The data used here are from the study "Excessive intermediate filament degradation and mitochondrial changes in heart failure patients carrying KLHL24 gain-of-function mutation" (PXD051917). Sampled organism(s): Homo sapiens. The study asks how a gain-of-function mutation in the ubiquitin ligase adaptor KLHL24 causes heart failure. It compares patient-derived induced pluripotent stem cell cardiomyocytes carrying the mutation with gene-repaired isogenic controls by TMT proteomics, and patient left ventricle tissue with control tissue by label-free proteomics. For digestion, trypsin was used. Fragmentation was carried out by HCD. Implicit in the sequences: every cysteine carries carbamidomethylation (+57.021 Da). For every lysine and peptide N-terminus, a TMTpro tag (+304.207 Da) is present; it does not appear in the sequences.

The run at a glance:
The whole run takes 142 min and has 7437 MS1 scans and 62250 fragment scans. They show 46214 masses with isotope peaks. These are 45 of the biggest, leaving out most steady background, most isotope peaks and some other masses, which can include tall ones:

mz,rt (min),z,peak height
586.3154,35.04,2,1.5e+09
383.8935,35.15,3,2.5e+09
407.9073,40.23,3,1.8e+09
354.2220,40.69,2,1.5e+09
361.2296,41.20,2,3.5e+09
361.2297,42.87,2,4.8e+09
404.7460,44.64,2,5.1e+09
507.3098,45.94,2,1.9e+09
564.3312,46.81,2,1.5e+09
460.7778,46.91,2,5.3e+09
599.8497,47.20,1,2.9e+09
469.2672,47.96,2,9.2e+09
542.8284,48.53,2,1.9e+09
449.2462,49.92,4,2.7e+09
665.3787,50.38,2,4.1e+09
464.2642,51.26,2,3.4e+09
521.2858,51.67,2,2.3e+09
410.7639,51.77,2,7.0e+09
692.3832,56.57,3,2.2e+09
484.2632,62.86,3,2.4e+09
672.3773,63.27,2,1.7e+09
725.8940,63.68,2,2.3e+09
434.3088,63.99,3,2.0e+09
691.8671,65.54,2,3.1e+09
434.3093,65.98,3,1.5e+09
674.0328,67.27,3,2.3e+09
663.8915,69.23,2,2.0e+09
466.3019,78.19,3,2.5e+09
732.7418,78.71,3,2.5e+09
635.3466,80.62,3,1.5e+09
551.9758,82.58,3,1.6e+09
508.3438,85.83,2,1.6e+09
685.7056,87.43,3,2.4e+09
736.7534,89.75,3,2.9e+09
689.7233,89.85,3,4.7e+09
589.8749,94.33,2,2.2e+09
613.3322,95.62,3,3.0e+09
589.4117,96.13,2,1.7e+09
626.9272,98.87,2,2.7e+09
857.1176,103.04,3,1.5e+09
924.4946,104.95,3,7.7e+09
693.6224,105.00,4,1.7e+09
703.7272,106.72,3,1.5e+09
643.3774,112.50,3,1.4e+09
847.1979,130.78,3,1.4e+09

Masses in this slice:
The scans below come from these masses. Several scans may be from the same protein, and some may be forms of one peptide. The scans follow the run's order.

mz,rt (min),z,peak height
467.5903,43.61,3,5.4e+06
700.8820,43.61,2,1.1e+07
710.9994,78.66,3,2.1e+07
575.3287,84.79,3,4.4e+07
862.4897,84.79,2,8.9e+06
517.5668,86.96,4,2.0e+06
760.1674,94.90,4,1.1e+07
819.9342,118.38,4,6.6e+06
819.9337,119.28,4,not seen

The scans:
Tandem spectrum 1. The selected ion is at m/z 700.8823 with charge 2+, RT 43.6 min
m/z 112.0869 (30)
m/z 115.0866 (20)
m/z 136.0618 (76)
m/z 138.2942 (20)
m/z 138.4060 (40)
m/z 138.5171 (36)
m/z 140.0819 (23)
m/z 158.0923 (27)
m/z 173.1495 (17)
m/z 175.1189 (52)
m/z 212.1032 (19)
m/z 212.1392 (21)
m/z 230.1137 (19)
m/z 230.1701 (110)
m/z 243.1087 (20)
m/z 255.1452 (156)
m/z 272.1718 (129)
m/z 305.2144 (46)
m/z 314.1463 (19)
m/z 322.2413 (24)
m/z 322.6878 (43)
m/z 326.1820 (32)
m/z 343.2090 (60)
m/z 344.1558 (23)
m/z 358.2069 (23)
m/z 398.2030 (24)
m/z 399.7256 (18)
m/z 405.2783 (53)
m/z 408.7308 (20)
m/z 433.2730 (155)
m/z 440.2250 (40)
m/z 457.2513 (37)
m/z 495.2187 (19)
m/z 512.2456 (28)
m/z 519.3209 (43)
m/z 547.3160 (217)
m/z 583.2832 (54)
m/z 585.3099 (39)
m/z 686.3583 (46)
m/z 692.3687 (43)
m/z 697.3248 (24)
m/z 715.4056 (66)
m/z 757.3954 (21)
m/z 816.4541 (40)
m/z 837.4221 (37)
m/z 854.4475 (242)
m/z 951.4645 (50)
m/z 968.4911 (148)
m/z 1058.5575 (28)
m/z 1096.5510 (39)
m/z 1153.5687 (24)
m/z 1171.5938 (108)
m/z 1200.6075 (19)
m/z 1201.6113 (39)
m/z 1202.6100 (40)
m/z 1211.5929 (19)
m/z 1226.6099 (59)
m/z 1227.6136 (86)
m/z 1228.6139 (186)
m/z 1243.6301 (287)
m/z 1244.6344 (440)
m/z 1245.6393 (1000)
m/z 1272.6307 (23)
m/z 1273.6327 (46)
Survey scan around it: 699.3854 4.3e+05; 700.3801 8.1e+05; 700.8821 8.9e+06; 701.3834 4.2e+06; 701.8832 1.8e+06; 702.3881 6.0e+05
Potential peptides:
- QNPATQNAPR - 99%
Peaks accounted for:
854.4475	y8
547.3160	b2
255.1452	y2-NH3
433.2730	b1
968.4911	y9
272.1718	y2
715.4056	b4
343.2090	y3
583.2832	internal PATQNA
405.2783	a1
175.1189	y1
951.4645	y9-NH3
305.2144	intact tag
686.3583	y6
692.3687	prec-NH3++
519.3209	a2
816.4541	b5
440.2250	y4-NH3
585.3099	y5
457.2513	y4
837.4221	y8-NH3
326.1820	y3-NH3
112.0869	Imm-R-NH3
512.2456	internal PATQN
1058.5575	b7
158.0923	y1-NH3
398.2030	internal PATQ
344.1558	internal TQN
757.3954	y7
314.1463	internal QNA

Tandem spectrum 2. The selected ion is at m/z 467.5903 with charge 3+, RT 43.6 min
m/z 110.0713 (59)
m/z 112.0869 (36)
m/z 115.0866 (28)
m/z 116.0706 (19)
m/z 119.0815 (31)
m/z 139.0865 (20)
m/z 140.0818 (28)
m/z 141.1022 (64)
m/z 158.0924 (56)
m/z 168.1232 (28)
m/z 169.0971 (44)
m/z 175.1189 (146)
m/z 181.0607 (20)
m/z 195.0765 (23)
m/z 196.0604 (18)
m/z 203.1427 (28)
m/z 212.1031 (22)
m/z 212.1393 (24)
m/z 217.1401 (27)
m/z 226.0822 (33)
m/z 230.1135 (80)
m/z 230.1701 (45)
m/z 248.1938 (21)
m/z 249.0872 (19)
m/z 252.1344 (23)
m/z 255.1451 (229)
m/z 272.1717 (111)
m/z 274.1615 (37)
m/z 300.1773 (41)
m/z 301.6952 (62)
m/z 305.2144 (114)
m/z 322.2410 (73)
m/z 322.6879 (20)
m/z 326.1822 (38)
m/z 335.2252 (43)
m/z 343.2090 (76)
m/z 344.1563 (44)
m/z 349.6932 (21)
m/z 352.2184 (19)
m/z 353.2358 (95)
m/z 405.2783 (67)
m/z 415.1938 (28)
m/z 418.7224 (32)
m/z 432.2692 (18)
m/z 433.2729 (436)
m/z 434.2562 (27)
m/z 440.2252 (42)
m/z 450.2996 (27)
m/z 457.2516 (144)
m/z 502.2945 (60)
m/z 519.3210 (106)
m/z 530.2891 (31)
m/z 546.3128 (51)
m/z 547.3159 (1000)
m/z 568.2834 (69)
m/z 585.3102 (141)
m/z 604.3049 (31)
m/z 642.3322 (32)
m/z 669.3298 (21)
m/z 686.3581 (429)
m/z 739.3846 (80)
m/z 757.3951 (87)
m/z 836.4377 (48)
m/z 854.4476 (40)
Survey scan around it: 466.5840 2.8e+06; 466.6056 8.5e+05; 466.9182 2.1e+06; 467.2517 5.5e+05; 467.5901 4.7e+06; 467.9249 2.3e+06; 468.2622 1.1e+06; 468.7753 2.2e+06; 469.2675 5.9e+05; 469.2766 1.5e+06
Same neutral mass as scan 1, in a different charge state and at about the same time. Recurring here: that scan's y1, y2, y3, y4, y5, y6, y7 and y8.
Potential peptides:
- QNPATQNAPR - 99%
Peaks accounted for:
547.3159	b2
433.2729	b1
686.3581	y6
255.1451	y2-NH3
175.1189	y1
457.2516	y4
585.3102	y5
305.2144	intact tag
272.1717	y2
519.3210	a2
757.3951	y7
739.3846	y7-H2O
230.1135	internal TQ
343.2090	y3
568.2834	y5-NH3
405.2783	a1
141.1022	internal PA-CO
158.0924	y1-NH3
836.4377	y8-H2O
344.1563	internal TQN
169.0971	internal PA
440.2252	y4-NH3
854.4476	y8
326.1822	y3-NH3
112.0869	Imm-R-NH3
418.7224	y8-H2O++
530.2891	b2-NH3
415.1938	internal ATQN
212.1031	internal NP
669.3298	y6-NH3

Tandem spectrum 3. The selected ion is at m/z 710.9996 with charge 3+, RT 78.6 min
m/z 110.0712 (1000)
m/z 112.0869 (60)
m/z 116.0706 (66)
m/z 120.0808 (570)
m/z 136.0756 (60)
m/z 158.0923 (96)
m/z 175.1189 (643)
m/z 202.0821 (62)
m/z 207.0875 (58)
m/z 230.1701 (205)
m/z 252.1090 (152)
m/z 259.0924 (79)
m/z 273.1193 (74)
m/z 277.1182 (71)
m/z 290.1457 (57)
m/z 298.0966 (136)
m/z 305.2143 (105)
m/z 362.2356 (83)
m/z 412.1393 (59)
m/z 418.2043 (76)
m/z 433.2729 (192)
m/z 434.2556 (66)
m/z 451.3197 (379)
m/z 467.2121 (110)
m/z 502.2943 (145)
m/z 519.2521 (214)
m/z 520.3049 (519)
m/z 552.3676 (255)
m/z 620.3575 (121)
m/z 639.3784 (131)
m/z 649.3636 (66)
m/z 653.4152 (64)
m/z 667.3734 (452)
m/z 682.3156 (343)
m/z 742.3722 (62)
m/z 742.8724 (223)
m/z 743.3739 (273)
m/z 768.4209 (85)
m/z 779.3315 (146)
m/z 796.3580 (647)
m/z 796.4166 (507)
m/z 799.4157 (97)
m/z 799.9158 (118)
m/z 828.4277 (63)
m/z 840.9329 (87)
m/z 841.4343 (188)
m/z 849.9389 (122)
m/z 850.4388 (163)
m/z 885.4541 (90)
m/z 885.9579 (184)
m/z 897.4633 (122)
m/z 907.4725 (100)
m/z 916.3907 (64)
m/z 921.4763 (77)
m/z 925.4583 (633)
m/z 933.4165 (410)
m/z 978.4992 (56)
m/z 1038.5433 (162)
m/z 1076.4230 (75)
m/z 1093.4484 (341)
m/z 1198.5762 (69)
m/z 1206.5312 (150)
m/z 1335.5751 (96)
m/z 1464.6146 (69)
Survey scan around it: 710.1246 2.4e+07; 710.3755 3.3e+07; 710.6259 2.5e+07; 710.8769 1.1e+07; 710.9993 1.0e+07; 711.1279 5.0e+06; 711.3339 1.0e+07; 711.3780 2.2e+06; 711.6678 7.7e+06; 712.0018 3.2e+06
Potential peptides:
- GASFEELCHNYTQDR - 99%
Peaks accounted for:
110.0712	Imm-H
796.3580	y6
175.1189	y1
925.4583	b6
120.0808	Imm-F
520.3049	b3
796.4166	b5
667.3734	b4
933.4165	y7
682.3156	y5
1093.4484	y8
519.2521	y4
433.2729	b2
1038.5433	b7
252.1090	internal HN
1206.5312	y9
779.3315	y6-NH3
502.2943	b3-H2O
298.0966	internal CH
639.3784	a4
897.4633	a6
467.2121	y7++
305.2143	intact tag
1335.5751	y10
158.0923	y1-NH3
768.4209	a5
362.2356	b1
259.0924	internal EE
418.2043	y3
1076.4230	y8-NH3
273.1193	y2-NH3
277.1182	internal FE
1198.5762	b8
1464.6146	y11
649.3636	b4-H2O
916.3907	y7-NH3
136.0756	Imm-Y
112.0869	Imm-R-NH3
412.1393	internal CHN
290.1457	y2
Likely also present: ESVTADAGRYEITAANSSGTTK (4+, m/z 710.12): y1 451.3197, y2 552.3676, b3 620.3575, y3 653.4152, b6 907.4725, b7 978.4992

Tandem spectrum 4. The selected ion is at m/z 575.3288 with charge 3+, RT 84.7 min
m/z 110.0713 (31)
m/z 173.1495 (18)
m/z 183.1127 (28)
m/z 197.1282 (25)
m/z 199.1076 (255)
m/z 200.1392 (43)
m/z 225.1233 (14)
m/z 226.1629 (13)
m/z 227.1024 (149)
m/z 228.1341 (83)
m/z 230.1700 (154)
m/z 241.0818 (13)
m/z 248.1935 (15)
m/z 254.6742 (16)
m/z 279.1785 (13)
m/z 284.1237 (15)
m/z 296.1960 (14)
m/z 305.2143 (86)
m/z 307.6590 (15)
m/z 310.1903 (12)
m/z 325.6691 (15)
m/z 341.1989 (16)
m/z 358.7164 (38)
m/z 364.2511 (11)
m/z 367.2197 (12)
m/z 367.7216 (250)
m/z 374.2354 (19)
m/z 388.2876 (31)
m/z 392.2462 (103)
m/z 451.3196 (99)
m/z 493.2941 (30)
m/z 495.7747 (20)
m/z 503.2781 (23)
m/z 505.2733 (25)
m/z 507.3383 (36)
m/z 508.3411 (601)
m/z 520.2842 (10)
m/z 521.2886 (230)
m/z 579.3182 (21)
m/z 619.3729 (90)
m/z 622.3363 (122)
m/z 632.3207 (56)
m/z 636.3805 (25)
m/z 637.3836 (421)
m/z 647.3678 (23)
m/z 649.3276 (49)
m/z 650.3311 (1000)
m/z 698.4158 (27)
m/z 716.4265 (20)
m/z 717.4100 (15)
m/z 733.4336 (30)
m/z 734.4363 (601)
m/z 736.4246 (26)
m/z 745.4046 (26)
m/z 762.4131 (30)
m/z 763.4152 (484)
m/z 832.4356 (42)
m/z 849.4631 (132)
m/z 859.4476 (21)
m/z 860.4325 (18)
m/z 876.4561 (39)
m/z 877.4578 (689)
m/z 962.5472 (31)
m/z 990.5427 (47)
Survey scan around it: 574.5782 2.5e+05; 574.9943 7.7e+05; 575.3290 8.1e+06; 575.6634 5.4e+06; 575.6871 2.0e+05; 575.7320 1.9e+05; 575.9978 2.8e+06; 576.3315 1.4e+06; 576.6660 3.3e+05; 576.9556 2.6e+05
Potential peptides:
- SEELNLPEGK - 99%
Peaks accounted for:
650.3311	b3
877.4578	b5
508.3411	y2
734.4363	y4
763.4152	b4
637.3836	y3
199.1076	internal PE-CO
367.7216	y4++
521.2886	b2
227.1024	internal PE
849.4631	a5
622.3363	a3
392.2462	b1
451.3196	y1
619.3729	y3-H2O
305.2143	intact tag
228.1341	internal LN
632.3207	b3-H2O
990.5427	b6
200.1392	internal LN-CO
358.7164	y4-H2O++
962.5472	a6
493.2941	a2
745.4046	b4-H2O
503.2781	b2-H2O
859.4476	b5-H2O
716.4265	y4-H2O
860.4325	b5-NH3
254.6742	y2++
284.1237	internal PEG
717.4100	y4-NH3
226.1629	y1++
310.1903	y3-H2O++
364.2511	a1

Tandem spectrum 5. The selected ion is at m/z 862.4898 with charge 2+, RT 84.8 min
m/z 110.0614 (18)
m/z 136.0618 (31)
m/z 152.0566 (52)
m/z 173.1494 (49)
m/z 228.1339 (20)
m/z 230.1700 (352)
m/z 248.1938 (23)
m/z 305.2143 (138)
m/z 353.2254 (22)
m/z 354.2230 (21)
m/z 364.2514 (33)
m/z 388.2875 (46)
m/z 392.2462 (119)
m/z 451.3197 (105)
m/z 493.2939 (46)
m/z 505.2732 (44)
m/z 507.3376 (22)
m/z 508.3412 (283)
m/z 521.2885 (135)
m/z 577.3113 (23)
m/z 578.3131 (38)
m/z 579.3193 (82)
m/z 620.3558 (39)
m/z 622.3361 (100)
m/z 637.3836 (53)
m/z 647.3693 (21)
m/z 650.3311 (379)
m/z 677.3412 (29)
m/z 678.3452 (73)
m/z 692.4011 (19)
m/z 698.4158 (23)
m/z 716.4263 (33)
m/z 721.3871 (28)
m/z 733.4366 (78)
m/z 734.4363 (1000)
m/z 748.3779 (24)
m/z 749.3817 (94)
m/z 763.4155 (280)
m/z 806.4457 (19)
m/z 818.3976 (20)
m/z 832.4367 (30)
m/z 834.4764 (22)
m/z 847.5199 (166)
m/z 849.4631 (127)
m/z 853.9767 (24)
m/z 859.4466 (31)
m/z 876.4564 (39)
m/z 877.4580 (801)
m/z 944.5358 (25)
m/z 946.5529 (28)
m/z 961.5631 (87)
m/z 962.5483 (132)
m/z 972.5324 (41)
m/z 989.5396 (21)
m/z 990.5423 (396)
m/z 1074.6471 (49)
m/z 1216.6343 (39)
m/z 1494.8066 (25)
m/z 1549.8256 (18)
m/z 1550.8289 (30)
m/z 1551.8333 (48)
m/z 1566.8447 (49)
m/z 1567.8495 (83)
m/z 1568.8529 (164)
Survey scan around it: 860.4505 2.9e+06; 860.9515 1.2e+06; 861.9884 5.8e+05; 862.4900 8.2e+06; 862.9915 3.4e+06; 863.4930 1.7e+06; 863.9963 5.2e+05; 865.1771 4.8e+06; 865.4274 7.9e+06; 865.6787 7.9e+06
Same neutral mass as scan 4, in a different charge state and at about the same time. Shared peaks include scan 4's b3, b4, b5, b6, y1, y2, y3 and y4.
Potential peptides:
- SEELNLPEGK - 99%
Peaks accounted for:
734.4363	y4
877.4580	b5
990.5423	b6
650.3311	b3
508.3412	y2
763.4155	b4
847.5199	y5
305.2143	intact tag
521.2885	b2
962.5483	a6
849.4631	a5
392.2462	b1
451.3197	y1
622.3361	a3
961.5631	y6
637.3836	y3
1074.6471	y7
493.2939	a2
972.5324	b6-H2O
1216.6343	b8
620.3558	y3-NH3
716.4263	y4-H2O
364.2514	a1
859.4466	b5-H2O
944.5358	y6-NH3
853.9767	prec-NH3++
228.1339	internal LN

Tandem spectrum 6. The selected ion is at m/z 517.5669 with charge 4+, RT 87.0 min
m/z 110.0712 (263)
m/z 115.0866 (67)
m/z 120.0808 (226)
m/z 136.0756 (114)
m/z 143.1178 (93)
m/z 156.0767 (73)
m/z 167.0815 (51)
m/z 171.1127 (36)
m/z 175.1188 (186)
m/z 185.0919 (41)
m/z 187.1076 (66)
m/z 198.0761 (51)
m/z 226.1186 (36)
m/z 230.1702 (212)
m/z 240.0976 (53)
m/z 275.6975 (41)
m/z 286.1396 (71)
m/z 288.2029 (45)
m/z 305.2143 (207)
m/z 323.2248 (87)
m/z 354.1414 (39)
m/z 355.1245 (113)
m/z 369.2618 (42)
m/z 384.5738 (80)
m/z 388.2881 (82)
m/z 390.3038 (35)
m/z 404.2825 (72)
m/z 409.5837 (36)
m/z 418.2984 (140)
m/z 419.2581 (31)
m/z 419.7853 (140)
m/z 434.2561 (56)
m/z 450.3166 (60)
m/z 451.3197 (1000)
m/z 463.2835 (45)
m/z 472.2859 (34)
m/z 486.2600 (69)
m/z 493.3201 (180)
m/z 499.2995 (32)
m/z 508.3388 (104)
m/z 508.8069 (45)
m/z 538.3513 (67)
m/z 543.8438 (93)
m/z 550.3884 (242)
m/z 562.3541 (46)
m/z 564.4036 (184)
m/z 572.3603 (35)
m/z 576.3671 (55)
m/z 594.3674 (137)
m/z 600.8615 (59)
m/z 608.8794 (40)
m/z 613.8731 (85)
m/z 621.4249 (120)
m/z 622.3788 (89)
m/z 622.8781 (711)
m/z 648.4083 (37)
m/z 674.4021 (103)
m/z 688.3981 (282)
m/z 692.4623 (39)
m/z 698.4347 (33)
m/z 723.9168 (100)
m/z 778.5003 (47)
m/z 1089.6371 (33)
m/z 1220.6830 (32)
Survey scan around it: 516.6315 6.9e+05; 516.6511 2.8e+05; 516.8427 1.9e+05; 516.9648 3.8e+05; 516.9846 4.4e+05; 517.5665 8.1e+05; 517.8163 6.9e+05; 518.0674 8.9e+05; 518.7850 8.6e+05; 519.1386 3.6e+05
Potential peptides:
- KTFTTGMAAVK - 99%
Peaks accounted for:
451.3197	y1
622.8781	b6++
688.3981	b7++
550.3884	y2
120.0808	Imm-F
305.2143	intact tag
493.3201	b3++
419.7853	b2++
594.3674	b5++
621.4249	y3
723.9168	b8++
143.1178	internal AV-CO
543.8438	b4++
613.8731	b6-H2O++
369.2618	b1++
275.6975	y2++
692.4623	y4
171.1127	internal AV

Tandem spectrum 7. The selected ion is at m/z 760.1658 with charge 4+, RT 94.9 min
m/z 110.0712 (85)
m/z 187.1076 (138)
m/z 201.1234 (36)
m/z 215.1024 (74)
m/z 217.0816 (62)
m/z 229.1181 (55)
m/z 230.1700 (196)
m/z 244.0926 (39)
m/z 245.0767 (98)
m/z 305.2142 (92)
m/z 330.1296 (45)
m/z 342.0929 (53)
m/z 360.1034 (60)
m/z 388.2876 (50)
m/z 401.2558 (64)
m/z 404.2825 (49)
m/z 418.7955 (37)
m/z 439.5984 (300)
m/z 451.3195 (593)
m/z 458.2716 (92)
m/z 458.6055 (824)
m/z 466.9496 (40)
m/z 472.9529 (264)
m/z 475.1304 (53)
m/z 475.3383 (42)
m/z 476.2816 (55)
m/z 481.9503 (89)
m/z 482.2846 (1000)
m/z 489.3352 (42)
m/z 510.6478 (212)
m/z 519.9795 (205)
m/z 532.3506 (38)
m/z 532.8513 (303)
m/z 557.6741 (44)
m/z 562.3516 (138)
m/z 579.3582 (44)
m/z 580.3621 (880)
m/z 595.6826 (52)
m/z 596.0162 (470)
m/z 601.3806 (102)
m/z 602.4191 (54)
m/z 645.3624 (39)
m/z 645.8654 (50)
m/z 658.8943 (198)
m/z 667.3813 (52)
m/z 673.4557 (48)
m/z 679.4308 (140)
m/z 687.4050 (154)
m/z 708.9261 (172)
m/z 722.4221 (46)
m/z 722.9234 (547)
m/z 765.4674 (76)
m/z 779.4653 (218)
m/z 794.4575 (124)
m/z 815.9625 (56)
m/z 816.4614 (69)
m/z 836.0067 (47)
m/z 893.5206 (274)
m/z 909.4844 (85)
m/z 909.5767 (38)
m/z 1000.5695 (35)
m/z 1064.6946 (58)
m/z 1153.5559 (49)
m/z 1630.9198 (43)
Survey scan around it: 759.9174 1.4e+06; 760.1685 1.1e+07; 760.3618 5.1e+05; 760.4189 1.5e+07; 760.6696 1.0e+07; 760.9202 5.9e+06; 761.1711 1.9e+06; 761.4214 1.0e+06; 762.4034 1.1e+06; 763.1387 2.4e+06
Potential peptides:
- VKLDHDGAILDVDEDDVEK - 99%
Peaks accounted for:
482.2846	b8+++
580.3621	y2
458.6055	b7+++
451.3195	y1
722.9234	b8++
596.0162	b11+++
532.8513	b4++
439.5984	b6+++
893.5206	b11++
779.4653	b9++
519.9795	b9+++
658.8943	b6++
687.4050	b7++
679.4308	y3
562.3516	y2-H2O
187.1076	internal DV-CO
794.4575	y4
601.3806	b5++
245.0767	internal DE
305.2142	intact tag
110.0712	Imm-H
909.4844	y5
215.1024	internal DV
401.2558	b5+++
217.0816	internal DE-CO
360.1034	internal DED
1064.6946	b4
229.1181	internal LD
342.0929	internal DED-H2O
475.1304	internal DEDD
667.3813	b13+++
404.2825	b1
1153.5559	y7
836.0067	b10++
330.1296	internal DVD
557.6741	b10+++
475.3383	b3++
244.0926	internal DGA
418.7955	b2++
201.1234	internal LD-CO
1000.5695	b13++

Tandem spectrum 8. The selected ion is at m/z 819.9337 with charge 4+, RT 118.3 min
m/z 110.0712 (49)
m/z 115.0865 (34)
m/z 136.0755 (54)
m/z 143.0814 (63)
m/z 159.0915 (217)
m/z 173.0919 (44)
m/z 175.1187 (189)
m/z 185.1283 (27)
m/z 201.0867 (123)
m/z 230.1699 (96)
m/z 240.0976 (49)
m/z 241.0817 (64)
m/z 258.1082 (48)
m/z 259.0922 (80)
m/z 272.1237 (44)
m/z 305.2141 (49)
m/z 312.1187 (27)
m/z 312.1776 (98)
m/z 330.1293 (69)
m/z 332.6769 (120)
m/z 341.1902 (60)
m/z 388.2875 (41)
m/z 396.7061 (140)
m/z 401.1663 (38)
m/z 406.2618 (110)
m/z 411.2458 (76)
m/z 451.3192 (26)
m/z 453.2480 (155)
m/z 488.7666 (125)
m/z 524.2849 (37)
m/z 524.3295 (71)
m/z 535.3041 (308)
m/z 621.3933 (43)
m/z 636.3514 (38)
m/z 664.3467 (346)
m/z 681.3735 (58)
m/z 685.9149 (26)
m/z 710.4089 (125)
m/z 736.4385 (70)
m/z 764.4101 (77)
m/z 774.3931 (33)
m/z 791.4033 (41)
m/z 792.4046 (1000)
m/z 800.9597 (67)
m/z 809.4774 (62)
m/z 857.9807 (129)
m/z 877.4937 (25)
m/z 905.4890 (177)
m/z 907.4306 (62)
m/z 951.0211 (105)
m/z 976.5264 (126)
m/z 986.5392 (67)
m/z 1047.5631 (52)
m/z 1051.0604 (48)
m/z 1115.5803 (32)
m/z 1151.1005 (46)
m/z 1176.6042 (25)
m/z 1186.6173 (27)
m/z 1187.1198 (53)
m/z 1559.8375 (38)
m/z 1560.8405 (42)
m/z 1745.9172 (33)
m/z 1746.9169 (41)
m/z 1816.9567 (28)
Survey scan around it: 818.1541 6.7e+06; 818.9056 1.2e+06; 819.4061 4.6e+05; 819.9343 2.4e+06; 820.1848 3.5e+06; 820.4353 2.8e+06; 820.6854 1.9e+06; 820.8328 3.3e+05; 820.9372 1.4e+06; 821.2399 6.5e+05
Potential peptides:
- TEEQIAAEEAWNETEKVWLVHR - 99%
Peaks accounted for:
792.4046	b4
664.3467	b3
535.3041	b2
159.0915	Imm-W
175.1187	y1
905.4890	b5
857.9807	y11++
976.5264	b6
710.4089	y5
201.0867	internal AE
406.2618	b1
951.0211	y12++
312.1776	y2
259.0922	internal EE
764.4101	a4
411.2458	y3
524.3295	y4
736.4385	y9++
330.1293	internal AEE
986.5392	y13++
800.9597	y10++
241.0817	internal EE-H2O
143.0814	internal AA
809.4774	y6
1187.1198	y17++ iso1
1047.5631	b7
305.2141	intact tag
110.0712	Imm-H
240.0976	internal EQ-H2O
258.1082	internal EQ
1051.0604	y14++
1151.1005	y16++
173.0919	internal AE-CO
272.1237	internal AAE
621.3933	y7++
401.1663	internal AAEE
636.3514	a3
115.0865	internal AA-CO
774.3931	b4-H2O
1115.5803	y15++
312.1187	internal AEE-H2O
1186.6173	y17++
185.1283	internal IA
685.9149	y8++
1176.6042	b8
877.4937	a5

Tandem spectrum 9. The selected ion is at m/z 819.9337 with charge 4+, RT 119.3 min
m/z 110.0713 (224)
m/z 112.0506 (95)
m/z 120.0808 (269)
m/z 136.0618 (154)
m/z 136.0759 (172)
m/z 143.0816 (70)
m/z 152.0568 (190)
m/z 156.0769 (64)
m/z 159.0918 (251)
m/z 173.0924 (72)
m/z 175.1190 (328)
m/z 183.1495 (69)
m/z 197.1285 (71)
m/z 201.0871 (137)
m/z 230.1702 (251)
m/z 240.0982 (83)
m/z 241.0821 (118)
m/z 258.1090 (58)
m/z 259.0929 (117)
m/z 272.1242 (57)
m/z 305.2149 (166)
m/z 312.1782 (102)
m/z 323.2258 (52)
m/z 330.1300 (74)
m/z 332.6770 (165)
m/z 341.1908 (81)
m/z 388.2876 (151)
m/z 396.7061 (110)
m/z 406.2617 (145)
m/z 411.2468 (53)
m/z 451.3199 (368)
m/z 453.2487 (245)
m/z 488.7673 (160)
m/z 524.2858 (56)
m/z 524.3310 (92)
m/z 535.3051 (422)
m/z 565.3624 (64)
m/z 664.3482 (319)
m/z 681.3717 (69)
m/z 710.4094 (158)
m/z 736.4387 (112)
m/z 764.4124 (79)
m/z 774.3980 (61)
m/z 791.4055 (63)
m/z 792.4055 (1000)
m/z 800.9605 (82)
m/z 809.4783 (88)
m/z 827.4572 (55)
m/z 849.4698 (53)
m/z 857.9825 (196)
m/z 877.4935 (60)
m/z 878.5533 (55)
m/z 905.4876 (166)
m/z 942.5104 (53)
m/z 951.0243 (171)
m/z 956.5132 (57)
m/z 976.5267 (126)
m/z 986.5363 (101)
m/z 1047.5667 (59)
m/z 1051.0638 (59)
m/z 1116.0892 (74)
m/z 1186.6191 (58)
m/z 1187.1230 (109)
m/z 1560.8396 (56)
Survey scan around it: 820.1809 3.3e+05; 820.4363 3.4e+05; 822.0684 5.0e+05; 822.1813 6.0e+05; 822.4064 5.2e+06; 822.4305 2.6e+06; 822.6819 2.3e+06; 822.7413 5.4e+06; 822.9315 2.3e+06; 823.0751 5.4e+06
The same precursor as scan 8. Shared peaks include scan 8's y6, y9++, y10++, y11++, y12++, y13++, y14++ and y17++.
Potential peptides:
- TEEQIAAEEAWNETEKVWLVHR - 99%
Peaks accounted for:
792.4055	b4
535.3051	b2
175.1190	y1
664.3482	b3
159.0918	Imm-W
110.0713	Imm-H
857.9825	y11++
951.0243	y12++
305.2149	intact tag
905.4876	b5
710.4094	y5
406.2617	b1
201.0871	internal AE
976.5267	b6
241.0821	internal EE-H2O
259.0929	internal EE
736.4387	y9++
1187.1230	y17++ iso1
312.1782	y2
986.5363	y13++
524.3310	y4
809.4783	y6
240.0982	internal EQ-H2O
800.9605	y10++
764.4124	a4
330.1300	internal AEE
173.0924	internal AE-CO
143.0816	internal AA
774.3980	b4-H2O
877.4935	a5
1047.5667	b7
1051.0638	y14++
258.1090	internal EQ
1186.6191	y17++
272.1242	internal AAE
411.2468	y3
942.5104	y12-NH3++
849.4698	y11-NH3++

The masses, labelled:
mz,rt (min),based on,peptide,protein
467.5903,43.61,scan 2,QNPATQNAPR,MYO18A
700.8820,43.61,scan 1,QNPATQNAPR,MYO18A
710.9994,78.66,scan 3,GASFEELCHNYTQDR,MYO18A
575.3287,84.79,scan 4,SEELNLPEGK,MYO18A
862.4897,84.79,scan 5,SEELNLPEGK,MYO18A
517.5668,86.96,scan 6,KTFTTGMAAVK,MYO18A
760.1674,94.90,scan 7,VKLDHDGAILDVDEDDVEK,MYO18A
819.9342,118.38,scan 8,TEEQIAAEEAWNETEKVWLVHR,MYO18A
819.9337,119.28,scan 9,TEEQIAAEEAWNETEKVWLVHR,MYO18A

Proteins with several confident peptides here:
- Scans 1, 2, 3, 4, 5, 6, 7, 8 and 9: 6 peptides of Unconventional myosin-XVIIIa (MYO18A, Q92614). These scans cover residues 336-357, 368-377, 380-398, 804-818, 951-960 and 1007-1017 of its 2054 residues.